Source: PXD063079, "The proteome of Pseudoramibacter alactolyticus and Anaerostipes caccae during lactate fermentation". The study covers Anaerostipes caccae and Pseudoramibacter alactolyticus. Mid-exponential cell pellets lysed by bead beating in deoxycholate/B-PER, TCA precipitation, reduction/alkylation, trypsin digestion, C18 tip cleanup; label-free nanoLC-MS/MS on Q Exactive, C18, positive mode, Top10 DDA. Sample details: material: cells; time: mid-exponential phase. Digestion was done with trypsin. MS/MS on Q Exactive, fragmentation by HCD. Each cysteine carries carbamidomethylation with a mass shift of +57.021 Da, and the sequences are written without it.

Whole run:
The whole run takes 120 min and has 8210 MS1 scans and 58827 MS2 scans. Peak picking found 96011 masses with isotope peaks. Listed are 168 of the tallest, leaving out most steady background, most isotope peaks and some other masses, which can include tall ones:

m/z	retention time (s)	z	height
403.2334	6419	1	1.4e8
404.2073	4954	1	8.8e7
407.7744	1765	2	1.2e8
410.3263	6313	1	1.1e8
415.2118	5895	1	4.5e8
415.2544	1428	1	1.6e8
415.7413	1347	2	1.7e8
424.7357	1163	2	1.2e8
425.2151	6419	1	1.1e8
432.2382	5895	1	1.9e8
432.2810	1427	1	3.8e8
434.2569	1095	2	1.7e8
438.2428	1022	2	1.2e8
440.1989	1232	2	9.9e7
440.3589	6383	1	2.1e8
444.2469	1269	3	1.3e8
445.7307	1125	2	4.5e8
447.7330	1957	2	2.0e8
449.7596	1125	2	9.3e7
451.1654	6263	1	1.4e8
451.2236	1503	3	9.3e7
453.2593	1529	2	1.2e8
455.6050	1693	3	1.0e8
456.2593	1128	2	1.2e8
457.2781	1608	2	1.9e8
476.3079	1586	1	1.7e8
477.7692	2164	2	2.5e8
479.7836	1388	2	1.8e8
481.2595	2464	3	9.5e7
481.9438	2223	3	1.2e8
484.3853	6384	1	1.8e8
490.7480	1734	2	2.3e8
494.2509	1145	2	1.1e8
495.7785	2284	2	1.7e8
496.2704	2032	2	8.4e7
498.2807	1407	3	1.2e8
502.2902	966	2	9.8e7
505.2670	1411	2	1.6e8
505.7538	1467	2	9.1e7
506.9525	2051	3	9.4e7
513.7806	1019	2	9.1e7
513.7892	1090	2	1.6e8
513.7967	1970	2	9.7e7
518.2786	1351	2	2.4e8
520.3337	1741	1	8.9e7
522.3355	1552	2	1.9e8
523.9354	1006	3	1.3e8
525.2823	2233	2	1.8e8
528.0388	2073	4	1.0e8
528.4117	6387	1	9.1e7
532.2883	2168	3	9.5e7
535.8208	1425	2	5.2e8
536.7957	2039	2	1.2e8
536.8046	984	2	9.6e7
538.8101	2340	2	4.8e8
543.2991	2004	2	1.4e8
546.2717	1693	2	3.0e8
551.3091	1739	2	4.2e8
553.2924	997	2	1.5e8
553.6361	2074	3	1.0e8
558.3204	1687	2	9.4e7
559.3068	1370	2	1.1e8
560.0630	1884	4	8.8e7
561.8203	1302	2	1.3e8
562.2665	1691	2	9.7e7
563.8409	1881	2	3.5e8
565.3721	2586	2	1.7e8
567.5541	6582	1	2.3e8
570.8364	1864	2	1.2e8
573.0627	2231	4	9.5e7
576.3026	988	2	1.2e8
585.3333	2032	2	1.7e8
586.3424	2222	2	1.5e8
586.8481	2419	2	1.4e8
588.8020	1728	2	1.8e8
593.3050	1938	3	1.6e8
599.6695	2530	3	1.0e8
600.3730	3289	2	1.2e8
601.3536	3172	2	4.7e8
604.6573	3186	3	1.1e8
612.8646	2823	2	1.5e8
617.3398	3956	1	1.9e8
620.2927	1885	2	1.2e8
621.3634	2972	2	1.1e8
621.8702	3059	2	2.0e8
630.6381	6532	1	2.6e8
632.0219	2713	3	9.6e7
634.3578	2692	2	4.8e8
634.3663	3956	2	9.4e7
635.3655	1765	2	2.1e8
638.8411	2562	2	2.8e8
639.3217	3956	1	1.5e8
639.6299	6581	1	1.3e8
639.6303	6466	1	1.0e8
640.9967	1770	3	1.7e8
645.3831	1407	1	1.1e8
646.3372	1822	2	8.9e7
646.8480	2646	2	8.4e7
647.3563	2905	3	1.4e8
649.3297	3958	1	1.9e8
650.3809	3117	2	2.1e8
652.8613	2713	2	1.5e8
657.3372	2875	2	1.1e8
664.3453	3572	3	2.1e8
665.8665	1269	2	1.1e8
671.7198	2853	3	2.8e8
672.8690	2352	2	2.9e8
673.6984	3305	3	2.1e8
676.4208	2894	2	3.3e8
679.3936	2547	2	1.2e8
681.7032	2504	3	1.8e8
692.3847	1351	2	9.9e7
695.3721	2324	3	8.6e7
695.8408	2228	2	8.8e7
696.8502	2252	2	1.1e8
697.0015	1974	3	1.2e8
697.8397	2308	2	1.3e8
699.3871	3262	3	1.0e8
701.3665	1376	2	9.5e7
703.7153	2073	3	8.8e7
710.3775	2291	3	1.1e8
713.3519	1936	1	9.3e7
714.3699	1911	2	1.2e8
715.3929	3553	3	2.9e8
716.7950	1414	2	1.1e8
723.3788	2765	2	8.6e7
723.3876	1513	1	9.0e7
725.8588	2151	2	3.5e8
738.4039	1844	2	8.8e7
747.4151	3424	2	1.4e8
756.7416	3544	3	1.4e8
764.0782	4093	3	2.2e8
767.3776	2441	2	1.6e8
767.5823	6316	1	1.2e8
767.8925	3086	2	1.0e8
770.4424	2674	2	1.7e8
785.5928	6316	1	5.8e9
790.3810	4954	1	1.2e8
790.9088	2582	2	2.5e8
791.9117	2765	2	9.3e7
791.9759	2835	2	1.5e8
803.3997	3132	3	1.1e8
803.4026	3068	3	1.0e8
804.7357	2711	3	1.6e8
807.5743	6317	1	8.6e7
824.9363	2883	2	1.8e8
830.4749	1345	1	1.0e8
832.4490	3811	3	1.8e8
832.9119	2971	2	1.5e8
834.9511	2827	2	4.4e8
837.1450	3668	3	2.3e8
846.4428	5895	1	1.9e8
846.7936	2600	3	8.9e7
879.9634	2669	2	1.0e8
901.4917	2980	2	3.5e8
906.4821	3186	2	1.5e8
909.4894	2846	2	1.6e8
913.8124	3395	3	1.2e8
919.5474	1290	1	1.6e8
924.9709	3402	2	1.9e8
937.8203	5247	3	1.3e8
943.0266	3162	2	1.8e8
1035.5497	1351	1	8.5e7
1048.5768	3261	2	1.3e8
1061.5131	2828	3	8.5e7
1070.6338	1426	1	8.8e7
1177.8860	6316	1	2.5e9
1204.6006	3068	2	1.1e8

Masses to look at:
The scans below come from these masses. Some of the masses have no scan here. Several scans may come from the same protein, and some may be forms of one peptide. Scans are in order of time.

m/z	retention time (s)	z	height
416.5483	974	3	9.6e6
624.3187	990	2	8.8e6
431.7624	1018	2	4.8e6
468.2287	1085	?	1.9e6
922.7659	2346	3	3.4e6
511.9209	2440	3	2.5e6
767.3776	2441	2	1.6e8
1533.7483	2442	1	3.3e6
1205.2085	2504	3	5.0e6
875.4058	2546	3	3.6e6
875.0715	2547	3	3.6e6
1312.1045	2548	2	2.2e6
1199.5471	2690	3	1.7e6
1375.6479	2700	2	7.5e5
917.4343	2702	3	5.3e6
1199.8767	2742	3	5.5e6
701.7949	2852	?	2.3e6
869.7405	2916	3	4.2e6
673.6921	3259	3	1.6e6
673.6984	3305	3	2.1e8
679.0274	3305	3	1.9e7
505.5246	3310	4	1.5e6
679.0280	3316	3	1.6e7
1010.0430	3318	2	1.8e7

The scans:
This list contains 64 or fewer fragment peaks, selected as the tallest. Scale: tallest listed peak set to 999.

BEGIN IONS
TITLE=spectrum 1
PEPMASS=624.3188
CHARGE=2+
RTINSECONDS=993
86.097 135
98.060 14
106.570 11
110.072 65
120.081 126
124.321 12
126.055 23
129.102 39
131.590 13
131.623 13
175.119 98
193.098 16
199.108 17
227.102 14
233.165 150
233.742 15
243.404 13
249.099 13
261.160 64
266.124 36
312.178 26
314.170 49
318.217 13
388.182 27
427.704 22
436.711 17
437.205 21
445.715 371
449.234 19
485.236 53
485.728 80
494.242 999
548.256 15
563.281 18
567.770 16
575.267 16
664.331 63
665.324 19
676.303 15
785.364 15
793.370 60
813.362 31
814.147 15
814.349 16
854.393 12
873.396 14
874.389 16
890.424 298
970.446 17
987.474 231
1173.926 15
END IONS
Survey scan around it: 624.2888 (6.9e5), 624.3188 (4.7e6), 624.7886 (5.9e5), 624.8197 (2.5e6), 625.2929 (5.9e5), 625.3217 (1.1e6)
Sequences that fit:
1. IFPPETNHHR: very strong
From: Electron transfer flavoprotein small subunit (ANACAC_01351, B0MCQ9, Anaerostipes caccae)
Peaks accounted for: 86.097 immonium L/I, 110.072 immonium H, 120.081 immonium F, 175.119 y1, 199.108 internal PE-CO, 227.102 internal PE, 233.165 a2, 261.160 b2, 312.178 y2, 388.182 y6-H2O++, 436.711 y7-H2O++, 437.205 y7-NH3++, 445.715 y7++, 449.234 y3, 485.236 y8-H2O++, 485.728 y8-NH3++, 494.242 y8++, 563.281 y4, 567.770 y9++, 664.331 y5, 676.303 internal PPETNH, 793.370 y6, 873.396 y7-NH3, 890.424 y7, 970.446 y8-NH3, 987.474 y8

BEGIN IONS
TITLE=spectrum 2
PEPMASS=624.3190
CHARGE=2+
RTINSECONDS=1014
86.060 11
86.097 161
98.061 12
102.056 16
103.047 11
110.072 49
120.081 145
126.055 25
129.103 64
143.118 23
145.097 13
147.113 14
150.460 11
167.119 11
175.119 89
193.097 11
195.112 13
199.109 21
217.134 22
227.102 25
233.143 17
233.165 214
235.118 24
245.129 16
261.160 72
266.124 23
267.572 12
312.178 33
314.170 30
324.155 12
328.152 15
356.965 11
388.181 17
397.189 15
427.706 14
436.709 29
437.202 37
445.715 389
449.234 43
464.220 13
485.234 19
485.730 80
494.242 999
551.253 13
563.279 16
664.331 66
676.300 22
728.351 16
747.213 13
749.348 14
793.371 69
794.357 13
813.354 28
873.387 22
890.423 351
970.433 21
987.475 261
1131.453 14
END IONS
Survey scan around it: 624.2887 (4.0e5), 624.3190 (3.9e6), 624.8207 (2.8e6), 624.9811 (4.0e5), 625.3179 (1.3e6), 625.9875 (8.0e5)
The same precursor as scan 1 and at about the same time. Shared peaks include scan 1's y3, y4, y5, y6, y7, y7++, y8 and y8++.
Sequences that fit:
1. IFPPETNHHR: very strong
From: Electron transfer flavoprotein small subunit (ANACAC_01351, B0MCQ9, Anaerostipes caccae)
Peaks accounted for: 86.097 immonium L/I, 102.056 immonium E, 110.072 immonium H, 120.081 immonium F, 167.119 internal PP-CO, 175.119 y1, 195.112 internal PP, 199.109 internal PE-CO, 217.134 internal FP-CO, 227.102 internal PE, 233.165 a2, 245.129 internal FP, 261.160 b2, 312.178 y2, 324.155 y5-NH3++, 328.152 internal PET, 388.181 y6-H2O++, 397.189 y6++, 436.709 y7-H2O++, 437.202 y7-NH3++, 445.715 y7++, 449.234 y3, 485.234 y8-H2O++, 485.730 y8-NH3++, 494.242 y8++, 563.279 y4, 664.331 y5, 676.300 internal PPETNH, 793.371 y6, 890.423 y7, 987.475 y8

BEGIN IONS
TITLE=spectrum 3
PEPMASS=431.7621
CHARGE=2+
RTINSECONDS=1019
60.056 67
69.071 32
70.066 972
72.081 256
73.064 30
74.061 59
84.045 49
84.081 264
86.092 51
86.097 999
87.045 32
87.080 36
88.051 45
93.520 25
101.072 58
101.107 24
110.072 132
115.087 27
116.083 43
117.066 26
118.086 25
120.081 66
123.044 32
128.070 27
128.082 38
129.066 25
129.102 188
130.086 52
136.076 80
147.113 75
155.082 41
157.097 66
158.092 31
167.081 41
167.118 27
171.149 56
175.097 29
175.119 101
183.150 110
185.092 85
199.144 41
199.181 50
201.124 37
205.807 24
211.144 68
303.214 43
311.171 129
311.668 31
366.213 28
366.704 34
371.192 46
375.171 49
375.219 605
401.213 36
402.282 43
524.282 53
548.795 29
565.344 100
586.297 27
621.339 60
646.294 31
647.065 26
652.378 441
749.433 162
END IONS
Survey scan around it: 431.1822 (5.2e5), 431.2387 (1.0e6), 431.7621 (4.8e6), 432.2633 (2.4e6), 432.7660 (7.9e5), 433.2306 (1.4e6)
Sequences that fit:
1. LPSYVRK: very strong
From: Electron transfer flavoprotein small subunit (ANACAC_01351, B0MCQ9, Anaerostipes caccae)
Peaks accounted for: 70.066 immonium P, 72.081 immonium V, 84.081 immonium K-NH3, 86.097 immonium L/I, 101.107 immonium K, 129.102 y1-H2O, 130.086 y1-NH3, 136.076 immonium Y, 147.113 y1, 157.097 internal PS-CO, 167.081 internal PS-H2O, 183.150 a2, 185.092 internal PS, 211.144 b2, 303.214 y2, 366.213 y6-H2O++, 366.704 y6-NH3++, 375.219 y6++, 402.282 y3, 565.344 y4, 652.378 y5, 749.433 y6

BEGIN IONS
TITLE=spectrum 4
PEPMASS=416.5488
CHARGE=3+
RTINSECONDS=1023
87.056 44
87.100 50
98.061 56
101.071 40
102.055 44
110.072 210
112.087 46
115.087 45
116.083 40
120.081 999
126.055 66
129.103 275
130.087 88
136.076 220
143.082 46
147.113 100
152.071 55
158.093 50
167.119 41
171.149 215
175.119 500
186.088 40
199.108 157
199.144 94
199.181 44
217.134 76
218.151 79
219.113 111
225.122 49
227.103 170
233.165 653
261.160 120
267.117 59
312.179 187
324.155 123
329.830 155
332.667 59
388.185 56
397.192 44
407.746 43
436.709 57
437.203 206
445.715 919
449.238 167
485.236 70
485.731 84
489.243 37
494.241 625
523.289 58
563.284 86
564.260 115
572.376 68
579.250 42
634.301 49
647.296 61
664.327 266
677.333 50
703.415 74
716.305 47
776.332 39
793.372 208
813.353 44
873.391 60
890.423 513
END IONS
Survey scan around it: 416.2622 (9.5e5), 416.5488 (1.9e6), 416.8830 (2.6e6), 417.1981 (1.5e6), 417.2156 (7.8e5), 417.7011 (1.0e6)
The same neutral mass as scan 2, in a different charge state and at about the same time. The peaks in common include scan 2's y3, y4, y5, y6, y6++, y7, y7++ and y8++.
Sequences that fit:
1. IFPPETNHHR: very strong
From: Electron transfer flavoprotein small subunit (ANACAC_01351, B0MCQ9, Anaerostipes caccae)
Peaks accounted for: 87.056 immonium N, 102.055 immonium E, 110.072 immonium H, 112.087 immonium R-NH3, 120.081 immonium F, 158.093 y1-NH3, 175.119 y1, 199.108 internal PE-CO, 225.122 y3++, 227.103 internal PE, 233.165 a2, 261.160 b2, 312.179 y2, 324.155 y5-NH3++, 329.830 y8+++, 332.667 y5++, 388.185 y6-H2O++, 397.192 y6++, 436.709 y7-H2O++, 437.203 y7-NH3++, 445.715 y7++, 449.238 y3, 485.236 y8-H2O++, 485.731 y8-NH3++, 494.241 y8++, 563.284 y4, 579.250 internal PETNH, 647.296 y5-NH3, 664.327 y5, 793.372 y6, 873.391 y7-NH3, 890.423 y7

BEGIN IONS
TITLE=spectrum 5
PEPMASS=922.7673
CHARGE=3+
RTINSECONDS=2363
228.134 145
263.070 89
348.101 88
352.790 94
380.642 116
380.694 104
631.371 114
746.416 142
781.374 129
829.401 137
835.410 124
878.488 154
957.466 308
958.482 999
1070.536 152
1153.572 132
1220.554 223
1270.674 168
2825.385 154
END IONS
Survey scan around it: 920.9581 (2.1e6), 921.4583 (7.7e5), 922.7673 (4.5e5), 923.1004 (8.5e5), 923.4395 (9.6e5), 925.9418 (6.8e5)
Sequences that fit:
1. KITEADGQNITVEM[+15.9949]DM[+15.9949]PDDIEITR: strong
From: Electron transfer flavoprotein small subunit (ANACAC_01351, B0MCQ9, Anaerostipes caccae)
Peaks accounted for: 228.134 internal NI, 263.070 internal M[+15.9949]D, 631.371 y5, 746.416 y6, 957.466 b9, 958.482 y8, 1070.536 b10, 1153.572 b11-H2O, 1220.554 y10, 1270.674 b12

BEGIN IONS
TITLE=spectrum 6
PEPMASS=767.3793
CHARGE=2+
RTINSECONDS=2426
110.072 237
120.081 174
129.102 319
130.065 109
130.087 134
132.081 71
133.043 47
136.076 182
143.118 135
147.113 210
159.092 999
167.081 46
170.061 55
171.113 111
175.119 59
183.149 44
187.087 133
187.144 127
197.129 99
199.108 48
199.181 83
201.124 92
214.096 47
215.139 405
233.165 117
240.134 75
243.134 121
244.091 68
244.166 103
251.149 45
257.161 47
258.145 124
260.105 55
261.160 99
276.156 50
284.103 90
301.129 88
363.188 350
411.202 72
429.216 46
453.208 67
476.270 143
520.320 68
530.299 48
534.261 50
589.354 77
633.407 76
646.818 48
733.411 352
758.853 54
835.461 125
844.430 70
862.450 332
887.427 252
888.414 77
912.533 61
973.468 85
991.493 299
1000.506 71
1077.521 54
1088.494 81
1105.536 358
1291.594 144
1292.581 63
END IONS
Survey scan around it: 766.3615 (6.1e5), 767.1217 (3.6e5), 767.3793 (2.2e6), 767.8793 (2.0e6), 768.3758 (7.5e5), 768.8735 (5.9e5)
Sequences that fit:
1. ELWNEEGSILSEK: very strong
From: Electron transfer flavoprotein small subunit (ANACAC_01351, B0MCQ9, Anaerostipes caccae)
Peaks accounted for: 129.102 y1-H2O, 130.087 y1-NH3, 147.113 y1, 159.092 immonium W, 201.124 internal SI, 215.139 a2, 243.134 b2, 244.091 internal NE, 258.145 y2-H2O, 276.156 y2, 301.129 internal WN, 363.188 y3, 411.202 b3-H2O, 429.216 b3, 476.270 y4, 589.354 y5, 733.411 y7, 758.853 p-NH3++, 844.430 y8-H2O, 862.450 y8, 991.493 y9, 1105.536 y10

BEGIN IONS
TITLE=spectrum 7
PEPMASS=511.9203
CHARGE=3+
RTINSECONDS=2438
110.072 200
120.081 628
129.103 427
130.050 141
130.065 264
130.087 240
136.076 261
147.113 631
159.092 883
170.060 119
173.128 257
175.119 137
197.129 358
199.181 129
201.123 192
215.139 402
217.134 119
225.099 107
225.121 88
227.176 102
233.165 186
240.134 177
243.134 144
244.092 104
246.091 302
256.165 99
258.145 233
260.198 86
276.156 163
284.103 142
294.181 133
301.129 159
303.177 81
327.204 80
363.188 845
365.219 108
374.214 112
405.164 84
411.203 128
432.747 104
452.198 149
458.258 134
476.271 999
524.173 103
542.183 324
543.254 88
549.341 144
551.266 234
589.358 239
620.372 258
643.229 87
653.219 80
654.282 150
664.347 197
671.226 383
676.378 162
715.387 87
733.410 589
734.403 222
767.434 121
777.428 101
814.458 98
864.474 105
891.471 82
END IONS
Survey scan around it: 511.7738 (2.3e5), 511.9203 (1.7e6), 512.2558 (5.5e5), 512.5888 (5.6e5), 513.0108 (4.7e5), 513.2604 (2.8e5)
Same neutral mass as scan 6, at another charge and at about the same time. Recurring here: scan 6's b2, y1, y2, y3, y4, y5 and y7.
Sequences that fit:
1. ELWNEEGSILSEK: very strong
From: Electron transfer flavoprotein small subunit (ANACAC_01351, B0MCQ9, Anaerostipes caccae)
Peaks accounted for: 129.103 y1-H2O, 130.087 y1-NH3, 147.113 y1, 159.092 immonium W, 173.128 internal SI-CO, 199.181 internal IL-CO, 201.123 internal SI, 215.139 a2, 225.121 b2-H2O, 227.176 internal IL, 243.134 b2, 244.092 internal NE, 258.145 y2-H2O, 276.156 y2, 301.129 internal WN, 363.188 y3, 411.203 b3-H2O, 458.258 y4-H2O, 476.271 y4, 543.254 b4, 589.358 y5, 654.282 b5-H2O, 733.410 y7
Probable second peptide in the scan: HSSDDEPFAALAFK, 3+, precursor 512.24. Ions: 225.099 b2, 294.181 y2, 365.219 y3, 542.183 b5, 549.341 y5, 620.372 y6, 671.226 b6

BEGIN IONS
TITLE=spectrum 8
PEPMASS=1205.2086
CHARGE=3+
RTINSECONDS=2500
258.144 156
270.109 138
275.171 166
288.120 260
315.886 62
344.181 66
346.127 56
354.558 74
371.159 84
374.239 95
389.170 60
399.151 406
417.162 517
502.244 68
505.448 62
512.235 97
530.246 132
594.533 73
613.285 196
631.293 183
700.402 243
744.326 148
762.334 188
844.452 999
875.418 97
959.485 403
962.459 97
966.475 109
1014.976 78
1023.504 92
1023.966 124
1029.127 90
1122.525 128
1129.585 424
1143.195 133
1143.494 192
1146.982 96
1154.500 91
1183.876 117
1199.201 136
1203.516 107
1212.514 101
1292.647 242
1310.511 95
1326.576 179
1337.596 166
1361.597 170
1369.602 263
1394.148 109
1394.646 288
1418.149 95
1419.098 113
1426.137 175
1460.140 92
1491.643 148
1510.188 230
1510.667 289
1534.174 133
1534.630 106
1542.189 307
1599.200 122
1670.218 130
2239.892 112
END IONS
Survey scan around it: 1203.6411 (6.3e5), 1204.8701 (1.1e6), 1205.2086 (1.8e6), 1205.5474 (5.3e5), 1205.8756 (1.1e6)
Sequences that fit:
1. ADTEITMLSLDDM[+15.9949]DDRDETHYGLN[+0.9840]GSPTQVQK at M+1: strong
From: Electron transfer flavoprotein small subunit (ANACAC_01351, B0MCQ9, Anaerostipes caccae)
Peaks accounted for: 258.144 y2-NH3, 270.109 b3-H2O, 275.171 y2, 288.120 b3, 344.181 internal TEI, 346.127 internal DTE, 374.239 y3, 399.151 b4-H2O, 417.162 b4, 512.235 b5-H2O, 530.246 b5, 613.285 b6-H2O, 631.293 b6, 700.402 y6, 744.326 b7-H2O, 762.334 b7, 844.452 y8, 875.418 b8, 959.485 y9, 962.459 b9, 1014.976 y18-NH3++, 1129.585 y11, 1154.500 y20++, 1199.201 p-NH3+++, 1203.516 y21-NH3++, 1292.647 y12, 1337.596 y24-CH4SO++, 1369.602 y24++, 1394.148 y25-CH4SO++, 1394.646 y25-CH4SO++ iso1, 1426.137 y25++, 1491.643 y26++, 1510.188 y27-CH4SO++, 1542.189 y27++

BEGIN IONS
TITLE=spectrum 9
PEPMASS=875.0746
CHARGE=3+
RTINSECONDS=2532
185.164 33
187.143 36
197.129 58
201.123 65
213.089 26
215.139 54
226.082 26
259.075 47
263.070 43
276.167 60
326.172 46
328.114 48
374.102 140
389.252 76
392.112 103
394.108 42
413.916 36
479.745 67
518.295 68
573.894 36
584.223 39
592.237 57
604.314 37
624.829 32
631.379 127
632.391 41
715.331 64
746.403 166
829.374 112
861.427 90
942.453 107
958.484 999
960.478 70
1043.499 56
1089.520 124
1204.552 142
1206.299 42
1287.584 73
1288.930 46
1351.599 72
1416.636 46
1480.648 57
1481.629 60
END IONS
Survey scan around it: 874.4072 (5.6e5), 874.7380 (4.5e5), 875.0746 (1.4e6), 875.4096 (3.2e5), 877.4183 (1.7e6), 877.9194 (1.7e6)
Sequences that fit:
1. ITEADGQNITVEM[+15.9949]DMPDDIEITR at M+1: very strong
From: Electron transfer flavoprotein small subunit (ANACAC_01351, B0MCQ9, Anaerostipes caccae)
Peaks accounted for: 187.143 a2, 197.129 b2-H2O, 201.123 internal TV, 213.089 internal PD, 215.139 b2, 263.070 internal M[+15.9949]D, 276.167 y2, 326.172 b3-H2O, 328.114 internal PDD, 374.102 internal EM[+15.9949]D-H2O, 389.252 y3, 392.112 internal EM[+15.9949]D, 394.108 internal M[+15.9949]DM, 479.745 y8++, 518.295 y4, 631.379 y5, 715.331 b7, 746.403 y6, 829.374 b8, 861.427 y7, 942.453 b9, 958.484 y8, 1043.499 b10, 1089.520 y9, 1204.552 y10, 1287.584 y11-CH4SO, 1351.599 y11, 1416.636 y12-CH4SO, 1480.648 y12

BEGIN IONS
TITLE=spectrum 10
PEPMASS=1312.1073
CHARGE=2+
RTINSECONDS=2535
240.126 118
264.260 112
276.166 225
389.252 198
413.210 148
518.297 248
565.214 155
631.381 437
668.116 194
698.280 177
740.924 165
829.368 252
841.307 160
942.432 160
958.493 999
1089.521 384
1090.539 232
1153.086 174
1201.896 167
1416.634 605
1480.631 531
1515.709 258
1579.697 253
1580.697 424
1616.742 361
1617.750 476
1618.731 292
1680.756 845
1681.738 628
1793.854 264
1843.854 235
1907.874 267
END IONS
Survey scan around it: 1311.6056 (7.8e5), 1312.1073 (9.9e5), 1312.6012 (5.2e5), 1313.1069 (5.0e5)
Sequences that fit:
1. ITEADGQNITVEM[+15.9949]DMPDDIEITR at M+1: very strong
From: Electron transfer flavoprotein small subunit (ANACAC_01351, B0MCQ9, Anaerostipes caccae)
Peaks accounted for: 276.166 y2, 389.252 y3, 518.297 y4, 631.381 y5, 829.368 b8, 958.493 y8, 1089.521 y9, 1416.634 y12-CH4SO, 1480.631 y12, 1515.709 y13-CH4SO, 1579.697 y13, 1580.697 y13 iso1, 1616.742 y14-CH4SO, 1617.750 y14-CH4SO iso1, 1680.756 y14, 1793.854 y15, 1907.874 y16

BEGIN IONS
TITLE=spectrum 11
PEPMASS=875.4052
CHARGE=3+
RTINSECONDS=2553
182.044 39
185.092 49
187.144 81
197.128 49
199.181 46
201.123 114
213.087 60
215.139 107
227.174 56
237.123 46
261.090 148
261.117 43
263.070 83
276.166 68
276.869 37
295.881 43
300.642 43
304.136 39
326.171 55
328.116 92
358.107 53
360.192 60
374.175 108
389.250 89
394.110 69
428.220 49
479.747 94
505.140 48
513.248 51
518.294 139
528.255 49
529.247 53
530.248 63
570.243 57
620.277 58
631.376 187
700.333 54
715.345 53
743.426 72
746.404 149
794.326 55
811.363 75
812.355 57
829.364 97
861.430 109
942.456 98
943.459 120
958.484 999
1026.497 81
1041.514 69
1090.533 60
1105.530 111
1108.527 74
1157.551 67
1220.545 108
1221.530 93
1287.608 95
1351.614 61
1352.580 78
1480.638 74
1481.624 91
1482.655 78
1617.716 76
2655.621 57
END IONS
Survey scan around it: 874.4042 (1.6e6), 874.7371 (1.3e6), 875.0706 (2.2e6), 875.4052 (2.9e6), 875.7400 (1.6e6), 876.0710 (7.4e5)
Sequences that fit:
1. ITEADGQNITVEMDM[+15.9949]PDDIEITR at M+2: very strong
From: Electron transfer flavoprotein small subunit (ANACAC_01351, B0MCQ9, Anaerostipes caccae)
Peaks accounted for: 185.092 internal PD-CO, 187.144 a2, 197.128 b2-H2O, 201.123 internal TV, 213.087 internal PD, 215.139 b2, 261.090 internal EM, 263.070 internal DM[+15.9949], 276.166 y2, 326.171 b3-H2O, 328.116 internal PDD, 389.250 y3, 394.110 internal MDM[+15.9949], 479.747 y8++, 518.294 y4, 530.248 b5, 570.243 internal PDDIE, 631.376 y5, 746.404 y6, 811.363 b8-H2O, 829.364 b8, 861.430 y7, 942.456 b9, 943.459 b9 iso1, 958.484 y8, 1041.514 y9-CH4SO, 1105.530 y9, 1220.545 y10, 1480.638 y12

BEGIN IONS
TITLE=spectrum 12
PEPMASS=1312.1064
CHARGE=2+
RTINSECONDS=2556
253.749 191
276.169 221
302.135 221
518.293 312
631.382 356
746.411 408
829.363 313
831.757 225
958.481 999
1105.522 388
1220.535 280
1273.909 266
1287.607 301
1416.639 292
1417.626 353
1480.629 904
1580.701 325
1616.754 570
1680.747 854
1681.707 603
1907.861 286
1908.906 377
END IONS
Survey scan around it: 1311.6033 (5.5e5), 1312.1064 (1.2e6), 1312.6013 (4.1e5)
Sequences that fit:
1. ITEADGQNITVEMDM[+15.9949]PDDIEITR at M+1: very strong
From: Electron transfer flavoprotein small subunit (ANACAC_01351, B0MCQ9, Anaerostipes caccae)
Peaks accounted for: 276.169 y2, 302.135 internal TEA, 518.293 y4, 631.382 y5, 746.411 y6, 829.363 b8, 958.481 y8, 1105.522 y9, 1220.535 y10, 1416.639 y12-CH4SO, 1480.629 y12, 1616.754 y14-CH4SO, 1680.747 y14, 1907.861 y16

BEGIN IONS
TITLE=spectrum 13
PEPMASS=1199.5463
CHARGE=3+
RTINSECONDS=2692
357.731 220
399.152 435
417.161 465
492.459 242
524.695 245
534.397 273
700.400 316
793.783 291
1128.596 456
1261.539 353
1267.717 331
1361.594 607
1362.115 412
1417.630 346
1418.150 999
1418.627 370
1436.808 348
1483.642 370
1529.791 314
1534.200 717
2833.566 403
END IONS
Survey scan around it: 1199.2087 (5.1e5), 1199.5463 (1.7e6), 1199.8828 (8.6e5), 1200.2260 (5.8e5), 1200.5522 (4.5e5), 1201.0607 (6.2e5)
Sequences that fit:
1. ADTEITMLSLDDMDDR[+0.9840]DETHYGLNGSPTQVQK: very weak
2. ADTEITMLSLDDMDDRDETHYGLN[+0.9840]GSPTQVQK: very weak
Positional isomers that this scan does not fully resolve.
From: Electron transfer flavoprotein small subunit (ANACAC_01351, B0MCQ9, Anaerostipes caccae), if the peptide is right
Peaks accounted for (first sequence): 399.152 b4-H2O, 417.161 b4, 700.400 y6, 1128.596 y11, 1261.539 y22++, 1361.594 y24++, 1418.150 y25++, 1418.627 b13-H2O, 1483.642 y26++, 1529.791 y14, 1534.200 y27++

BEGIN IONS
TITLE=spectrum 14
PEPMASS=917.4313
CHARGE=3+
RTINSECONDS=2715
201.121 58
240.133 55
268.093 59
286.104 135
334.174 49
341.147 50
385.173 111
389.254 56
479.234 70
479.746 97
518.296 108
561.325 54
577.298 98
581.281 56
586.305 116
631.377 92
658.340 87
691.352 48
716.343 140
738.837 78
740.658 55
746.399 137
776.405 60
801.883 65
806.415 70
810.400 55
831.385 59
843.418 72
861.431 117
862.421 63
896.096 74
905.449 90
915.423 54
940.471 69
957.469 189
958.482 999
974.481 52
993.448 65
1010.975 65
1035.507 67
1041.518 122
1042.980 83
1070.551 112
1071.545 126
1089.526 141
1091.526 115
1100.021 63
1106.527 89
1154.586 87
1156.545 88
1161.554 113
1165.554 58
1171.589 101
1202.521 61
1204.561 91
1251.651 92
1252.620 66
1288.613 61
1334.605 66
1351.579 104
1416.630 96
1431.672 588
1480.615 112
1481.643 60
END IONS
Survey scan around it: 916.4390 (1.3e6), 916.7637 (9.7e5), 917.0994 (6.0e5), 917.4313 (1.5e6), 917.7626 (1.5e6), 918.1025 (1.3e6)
Relative to scan 5, this peptide measures about 16.01 Da lighter. Recurring here: that scan's b9, b10, y5, y6 and y8. Moved by the same mass: scan 5's y10 to 1204.561.
Sequences that fit:
1. KITEADGQNITVEM[+15.9949]DMPDDIEITR: strong
From: Electron transfer flavoprotein small subunit (ANACAC_01351, B0MCQ9, Anaerostipes caccae)
Peaks accounted for: 201.121 internal TV, 389.254 y3, 479.234 b9++, 479.746 y8++, 518.296 y4, 577.298 b11-H2O++, 586.305 b11++, 631.377 y5, 658.340 b6, 691.352 b13-H2O++, 746.399 y6, 831.385 b15++, 843.418 b8, 861.431 y7, 896.096 p-CH4SO+++, 940.471 y8-H2O, 957.469 b9, 958.482 y8, 1070.551 b10, 1071.545 b10 iso1, 1089.526 y9, 1154.586 b11-NH3, 1171.589 b11, 1204.561 y10, 1288.613 b23++, 1351.579 y11, 1416.630 y12-CH4SO, 1480.615 y12

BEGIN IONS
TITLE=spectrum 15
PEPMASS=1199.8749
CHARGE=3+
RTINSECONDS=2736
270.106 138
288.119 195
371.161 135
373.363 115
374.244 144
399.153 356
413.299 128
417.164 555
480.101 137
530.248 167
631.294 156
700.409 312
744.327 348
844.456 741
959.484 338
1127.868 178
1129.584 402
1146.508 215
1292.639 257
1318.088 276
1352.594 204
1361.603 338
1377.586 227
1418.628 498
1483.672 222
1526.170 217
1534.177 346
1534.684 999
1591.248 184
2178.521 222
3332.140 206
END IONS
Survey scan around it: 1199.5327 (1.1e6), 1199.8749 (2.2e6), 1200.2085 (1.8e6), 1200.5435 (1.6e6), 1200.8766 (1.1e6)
Sequences that fit:
1. ADTEITMLSLDDMDDRDETHYGLN[+0.9840]GSPTQVQK at M+1: strong
From: Electron transfer flavoprotein small subunit (ANACAC_01351, B0MCQ9, Anaerostipes caccae)
Peaks accounted for: 270.106 b3-H2O, 288.119 b3, 374.244 y3, 399.153 b4-H2O, 417.164 b4, 530.248 b5, 631.294 b6, 700.409 y6, 744.327 b7-H2O, 844.456 y8, 959.484 y9, 1129.584 y11, 1146.508 y20++, 1292.639 y12, 1318.088 y23++, 1352.594 y24-H2O++, 1361.603 y24++, 1418.628 b13-H2O, 1483.672 y26++, 1534.177 y27++, 1534.684 y27++ iso1

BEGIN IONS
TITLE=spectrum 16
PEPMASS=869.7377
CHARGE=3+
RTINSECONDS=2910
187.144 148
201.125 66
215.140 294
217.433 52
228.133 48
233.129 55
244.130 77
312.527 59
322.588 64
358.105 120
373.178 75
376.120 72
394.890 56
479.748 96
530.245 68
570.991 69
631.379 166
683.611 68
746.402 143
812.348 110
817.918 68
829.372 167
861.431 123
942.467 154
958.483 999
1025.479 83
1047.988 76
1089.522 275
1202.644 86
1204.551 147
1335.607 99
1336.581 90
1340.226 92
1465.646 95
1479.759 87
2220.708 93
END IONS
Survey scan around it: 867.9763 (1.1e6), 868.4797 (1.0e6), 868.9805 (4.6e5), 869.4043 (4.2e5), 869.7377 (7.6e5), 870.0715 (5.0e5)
Sequences that fit:
1. ITEADGQNITVEMDMPDDIEITR at M+1: very strong
From: Electron transfer flavoprotein small subunit (ANACAC_01351, B0MCQ9, Anaerostipes caccae)
Peaks accounted for: 187.144 a2, 201.125 internal TV, 215.140 b2, 228.133 internal NI, 358.105 internal EMD-H2O, 376.120 internal EMD, 479.748 y8++, 530.245 b5, 631.379 y5, 746.402 y6, 812.348 b8-NH3, 829.372 b8, 861.431 y7, 942.467 b9, 958.483 y8, 1025.479 b10-H2O, 1089.522 y9, 1204.551 y10, 1335.607 y11

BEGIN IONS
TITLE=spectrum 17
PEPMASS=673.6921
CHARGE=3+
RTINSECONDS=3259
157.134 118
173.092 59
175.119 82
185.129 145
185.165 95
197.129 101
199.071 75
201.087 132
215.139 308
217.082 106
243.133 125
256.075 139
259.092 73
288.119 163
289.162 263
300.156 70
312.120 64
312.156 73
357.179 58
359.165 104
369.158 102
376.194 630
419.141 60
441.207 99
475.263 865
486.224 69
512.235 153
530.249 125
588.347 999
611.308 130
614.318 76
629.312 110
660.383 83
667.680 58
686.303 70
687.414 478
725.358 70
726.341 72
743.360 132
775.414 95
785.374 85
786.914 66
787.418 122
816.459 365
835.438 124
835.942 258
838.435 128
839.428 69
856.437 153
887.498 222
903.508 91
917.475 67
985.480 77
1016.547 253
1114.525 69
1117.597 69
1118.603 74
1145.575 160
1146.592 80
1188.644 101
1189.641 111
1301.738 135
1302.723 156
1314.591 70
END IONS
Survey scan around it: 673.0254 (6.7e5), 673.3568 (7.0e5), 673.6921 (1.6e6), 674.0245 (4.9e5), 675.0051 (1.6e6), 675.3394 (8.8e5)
Sequences that fit:
1. IAYPCLLAVDKDIFQPR: strong
From: Electron transfer flavoprotein small subunit (ANACAC_01351, B0MCQ9, Anaerostipes caccae)
Peaks accounted for: 157.134 a2, 175.119 y1, 185.129 b2, 614.318 b11-NH3++, 660.383 y5, 775.414 y6, 903.508 y7, 1117.597 y9, 1118.603 y9 iso1, 1188.644 y10, 1189.641 y10 iso1, 1301.738 y11

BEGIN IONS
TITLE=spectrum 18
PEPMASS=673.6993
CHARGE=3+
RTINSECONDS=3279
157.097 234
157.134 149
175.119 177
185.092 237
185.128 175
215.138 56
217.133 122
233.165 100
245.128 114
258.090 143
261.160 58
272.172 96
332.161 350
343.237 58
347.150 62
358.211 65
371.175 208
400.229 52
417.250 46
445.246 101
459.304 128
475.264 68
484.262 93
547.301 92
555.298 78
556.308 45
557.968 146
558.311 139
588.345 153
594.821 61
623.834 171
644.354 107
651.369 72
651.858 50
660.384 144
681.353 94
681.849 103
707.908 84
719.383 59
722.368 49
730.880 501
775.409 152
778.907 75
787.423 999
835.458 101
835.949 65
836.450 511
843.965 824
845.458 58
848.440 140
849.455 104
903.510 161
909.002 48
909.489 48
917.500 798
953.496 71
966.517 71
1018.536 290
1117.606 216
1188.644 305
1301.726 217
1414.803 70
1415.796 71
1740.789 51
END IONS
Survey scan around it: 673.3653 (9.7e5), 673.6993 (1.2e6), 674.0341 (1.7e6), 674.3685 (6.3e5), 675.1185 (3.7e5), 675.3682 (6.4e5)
The same precursor as scan 17 and at about the same time. Recurring here: that scan's b2, y1, y5, y6, y7, y9, y10 and y11.
Sequences that fit:
1. IAYPCLLAVDKDIFQPR: very strong
From: Electron transfer flavoprotein small subunit (ANACAC_01351, B0MCQ9, Anaerostipes caccae)
Peaks accounted for: 157.134 a2, 175.119 y1, 185.128 b2, 272.172 y2, 332.161 internal AYP, 371.175 internal PCL, 400.229 y3, 417.250 a4, 445.246 b4, 484.262 internal PCLL, 547.301 y4, 555.298 internal PCLLA, 557.968 y14+++, 594.821 y10++, 651.369 y11++, 660.384 y5, 707.908 y12++, 775.409 y6, 778.907 y13-H2O++, 836.450 y14++, 903.510 y7, 953.496 y16++, 1018.536 y8, 1117.606 y9, 1188.644 y10, 1301.726 y11, 1414.803 y12, 1415.796 y12 iso1

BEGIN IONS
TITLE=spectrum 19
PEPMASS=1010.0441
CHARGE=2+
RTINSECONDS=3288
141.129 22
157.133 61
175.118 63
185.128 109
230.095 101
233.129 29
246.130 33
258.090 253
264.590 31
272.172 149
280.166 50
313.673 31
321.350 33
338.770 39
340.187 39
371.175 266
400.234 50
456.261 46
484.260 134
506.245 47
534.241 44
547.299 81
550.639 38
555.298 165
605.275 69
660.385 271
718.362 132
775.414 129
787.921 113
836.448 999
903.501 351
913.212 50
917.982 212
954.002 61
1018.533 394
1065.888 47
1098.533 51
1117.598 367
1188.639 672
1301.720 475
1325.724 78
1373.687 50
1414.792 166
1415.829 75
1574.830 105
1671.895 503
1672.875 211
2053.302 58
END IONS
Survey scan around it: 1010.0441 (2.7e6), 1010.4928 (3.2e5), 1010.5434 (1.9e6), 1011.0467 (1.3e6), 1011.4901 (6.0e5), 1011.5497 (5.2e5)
The same neutral mass as scan 18, in a different charge state and at about the same time. The peaks in common include that scan's y6, y7, y8, y9, y10, y11, y12 and y14++.
Sequences that fit:
1. IAYPCLLAVDKDIFQPR: very strong
From: Electron transfer flavoprotein small subunit (ANACAC_01351, B0MCQ9, Anaerostipes caccae)
Peaks accounted for: 157.133 a2, 175.118 y1, 185.128 b2, 230.095 internal PC-CO, 258.090 internal PC, 272.172 y2, 371.175 internal PCL, 400.234 y3, 484.260 internal PCLL, 534.241 internal YPCL, 547.299 y4, 555.298 internal PCLLA, 605.275 b5, 660.385 y5, 718.362 b6, 775.414 y6, 787.921 y13++, 836.448 y14++, 903.501 y7, 917.982 y15++, 1018.533 y8, 1117.598 y9, 1188.639 y10, 1301.720 y11, 1414.792 y12, 1574.830 y13, 1671.895 y14

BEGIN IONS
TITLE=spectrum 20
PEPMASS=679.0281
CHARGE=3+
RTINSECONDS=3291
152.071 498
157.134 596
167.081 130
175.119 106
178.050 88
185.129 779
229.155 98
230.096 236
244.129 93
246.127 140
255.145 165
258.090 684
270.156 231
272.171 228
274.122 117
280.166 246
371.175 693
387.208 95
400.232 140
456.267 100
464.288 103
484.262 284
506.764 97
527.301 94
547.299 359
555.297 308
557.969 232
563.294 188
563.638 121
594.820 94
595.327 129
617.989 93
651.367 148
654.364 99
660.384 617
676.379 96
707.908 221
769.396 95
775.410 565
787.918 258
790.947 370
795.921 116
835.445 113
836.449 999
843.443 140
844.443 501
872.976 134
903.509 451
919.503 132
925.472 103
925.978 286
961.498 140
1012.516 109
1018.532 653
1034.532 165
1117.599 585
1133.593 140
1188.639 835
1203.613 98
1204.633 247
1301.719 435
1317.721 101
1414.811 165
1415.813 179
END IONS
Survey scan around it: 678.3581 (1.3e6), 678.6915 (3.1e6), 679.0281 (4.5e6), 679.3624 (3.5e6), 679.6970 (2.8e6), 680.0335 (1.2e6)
Against scan 18, this peptide measures about 15.99 Da heavier. The peaks in common include that scan's y8, y9, y10, y10++, y11, y11++, y12 and y12++. Shifted by that mass, divided by the ion's charge: that scan's y14++ to 844.443, y16++ to 961.498.
Sequences that fit:
1. IAYP[+15.9949]CLLAVDKDIFQPR: moderate
From: Electron transfer flavoprotein small subunit (ANACAC_01351, B0MCQ9, Anaerostipes caccae), if the peptide is right
Peaks accounted for: 157.134 a2, 175.119 y1, 185.129 b2, 244.129 internal DK, 246.127 internal CL-CO, 255.145 y2-NH3, 272.171 y2, 274.122 internal CL, 387.208 internal CLL, 400.232 y3, 547.299 y4, 594.820 y10++, 595.327 y10++ iso1, 651.367 y11++, 660.384 y5, 707.908 y12++, 775.410 y6, 787.918 y13++, 835.445 y14-H2O++, 844.443 y14++, 903.509 y7, 925.978 y15++, 961.498 y16++, 1018.532 y8, 1117.599 y9, 1188.639 y10, 1301.719 y11, 1414.811 y12, 1415.813 y12 iso1

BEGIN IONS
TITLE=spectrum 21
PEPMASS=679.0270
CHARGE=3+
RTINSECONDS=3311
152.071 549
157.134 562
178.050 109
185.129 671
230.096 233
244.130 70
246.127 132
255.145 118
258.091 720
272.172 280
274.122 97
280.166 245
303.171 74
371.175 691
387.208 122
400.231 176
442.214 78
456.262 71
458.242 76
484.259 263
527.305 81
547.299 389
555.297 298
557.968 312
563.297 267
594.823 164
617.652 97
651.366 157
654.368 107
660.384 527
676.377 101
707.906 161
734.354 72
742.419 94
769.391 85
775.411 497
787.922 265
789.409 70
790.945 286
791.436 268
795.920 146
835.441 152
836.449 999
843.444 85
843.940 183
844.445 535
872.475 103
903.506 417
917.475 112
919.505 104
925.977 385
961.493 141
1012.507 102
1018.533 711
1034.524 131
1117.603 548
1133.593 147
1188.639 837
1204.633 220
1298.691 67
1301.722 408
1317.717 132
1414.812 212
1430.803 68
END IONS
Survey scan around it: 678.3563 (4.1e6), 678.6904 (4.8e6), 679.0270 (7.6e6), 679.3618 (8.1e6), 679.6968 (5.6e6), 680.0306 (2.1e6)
Compared with scan 18, the neutral mass is about 15.98 Da heavier. Recurring here: scan 18's y8, y9, y10, y10++, y11, y11++, y12 and y12++. Shifted by that mass, divided by the ion's charge: that scan's y14++ to 844.445, y14+++ to 563.297, y16++ to 961.493.
Sequences that fit:
1. IAYP[+15.9949]CLLAVDKDIFQPR: moderate
From: Electron transfer flavoprotein small subunit (ANACAC_01351, B0MCQ9, Anaerostipes caccae), if the peptide is right
Peaks accounted for: 157.134 a2, 185.129 b2, 244.130 internal DK, 246.127 internal CL-CO, 255.145 y2-NH3, 272.172 y2, 274.122 internal CL, 387.208 internal CLL, 400.231 y3, 458.242 internal CLLA, 547.299 y4, 563.297 y14+++, 594.823 y10++, 617.652 y15+++, 651.366 y11++, 660.384 y5, 707.906 y12++, 734.354 b6, 775.411 y6, 787.922 y13++, 835.441 y14-H2O++, 844.445 y14++, 903.506 y7, 925.977 y15++, 961.493 y16++, 1018.533 y8, 1117.603 y9, 1188.639 y10, 1301.722 y11, 1414.812 y12

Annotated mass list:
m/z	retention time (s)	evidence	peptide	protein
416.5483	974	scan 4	IFPPETNHHR	Electron transfer flavoprotein small subunit (B0MCQ9)
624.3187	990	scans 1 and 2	IFPPETNHHR	Electron transfer flavoprotein small subunit (B0MCQ9)
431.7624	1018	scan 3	LPSYVRK	Electron transfer flavoprotein small subunit (B0MCQ9)
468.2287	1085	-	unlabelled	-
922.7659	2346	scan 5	KITEADGQNITVEM[+15.9949]DM[+15.9949]PDDIEITR	Electron transfer flavoprotein small subunit (B0MCQ9)
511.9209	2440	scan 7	ELWNEEGSILSEK	Electron transfer flavoprotein small subunit (B0MCQ9)
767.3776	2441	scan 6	ELWNEEGSILSEK	Electron transfer flavoprotein small subunit (B0MCQ9)
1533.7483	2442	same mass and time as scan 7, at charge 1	ELWNEEGSILSEK	Electron transfer flavoprotein small subunit (B0MCQ9)
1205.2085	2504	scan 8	ADTEITMLSLDDM[+15.9949]DDRDETHYGLN[+0.9840]GSPTQVQK at M+1	Electron transfer flavoprotein small subunit (B0MCQ9)
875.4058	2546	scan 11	ITEADGQNITVEMDM[+15.9949]PDDIEITR at M+2	Electron transfer flavoprotein small subunit (B0MCQ9)
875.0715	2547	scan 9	ITEADGQNITVEM[+15.9949]DMPDDIEITR at M+1	Electron transfer flavoprotein small subunit (B0MCQ9)
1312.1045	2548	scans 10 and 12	ITEADGQNITVEMDM[+15.9949]PDDIEITR at M+1	Electron transfer flavoprotein small subunit (B0MCQ9)
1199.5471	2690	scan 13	ADTEITMLSLDDMDDR[+0.9840]DETHYGLNGSPTQVQK (only a guess)	Electron transfer flavoprotein small subunit (B0MCQ9), if the peptide is right
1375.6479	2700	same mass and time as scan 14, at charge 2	KITEADGQNITVEM[+15.9949]DMPDDIEITR	Electron transfer flavoprotein small subunit (B0MCQ9)
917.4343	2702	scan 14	KITEADGQNITVEM[+15.9949]DMPDDIEITR	Electron transfer flavoprotein small subunit (B0MCQ9)
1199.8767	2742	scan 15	ADTEITMLSLDDMDDRDETHYGLN[+0.9840]GSPTQVQK at M+1	Electron transfer flavoprotein small subunit (B0MCQ9)
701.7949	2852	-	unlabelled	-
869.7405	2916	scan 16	ITEADGQNITVEMDMPDDIEITR at M+1	Electron transfer flavoprotein small subunit (B0MCQ9)
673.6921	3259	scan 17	IAYPCLLAVDKDIFQPR	Electron transfer flavoprotein small subunit (B0MCQ9)
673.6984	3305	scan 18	IAYPCLLAVDKDIFQPR	Electron transfer flavoprotein small subunit (B0MCQ9)
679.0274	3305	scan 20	IAYP[+15.9949]CLLAVDKDIFQPR (uncertain)	Electron transfer flavoprotein small subunit (B0MCQ9), if the peptide is right
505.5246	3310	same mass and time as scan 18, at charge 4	IAYPCLLAVDKDIFQPR	Electron transfer flavoprotein small subunit (B0MCQ9)
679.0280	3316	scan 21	IAYP[+15.9949]CLLAVDKDIFQPR (uncertain)	Electron transfer flavoprotein small subunit (B0MCQ9), if the peptide is right
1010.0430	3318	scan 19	IAYPCLLAVDKDIFQPR	Electron transfer flavoprotein small subunit (B0MCQ9)

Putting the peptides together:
- Scans 1, 2, 3, 4, 5, 6, 7, 8, 9, 10, 11, 12, 14, 15, 16, 17, 18 and 19: 7 peptides of Electron transfer flavoprotein small subunit (ANACAC_01351, B0MCQ9, Anaerostipes caccae). These scans cover residues 170-217 and 221-275 of its 286 residues. Scans 13, 20 and 21 may belong here too.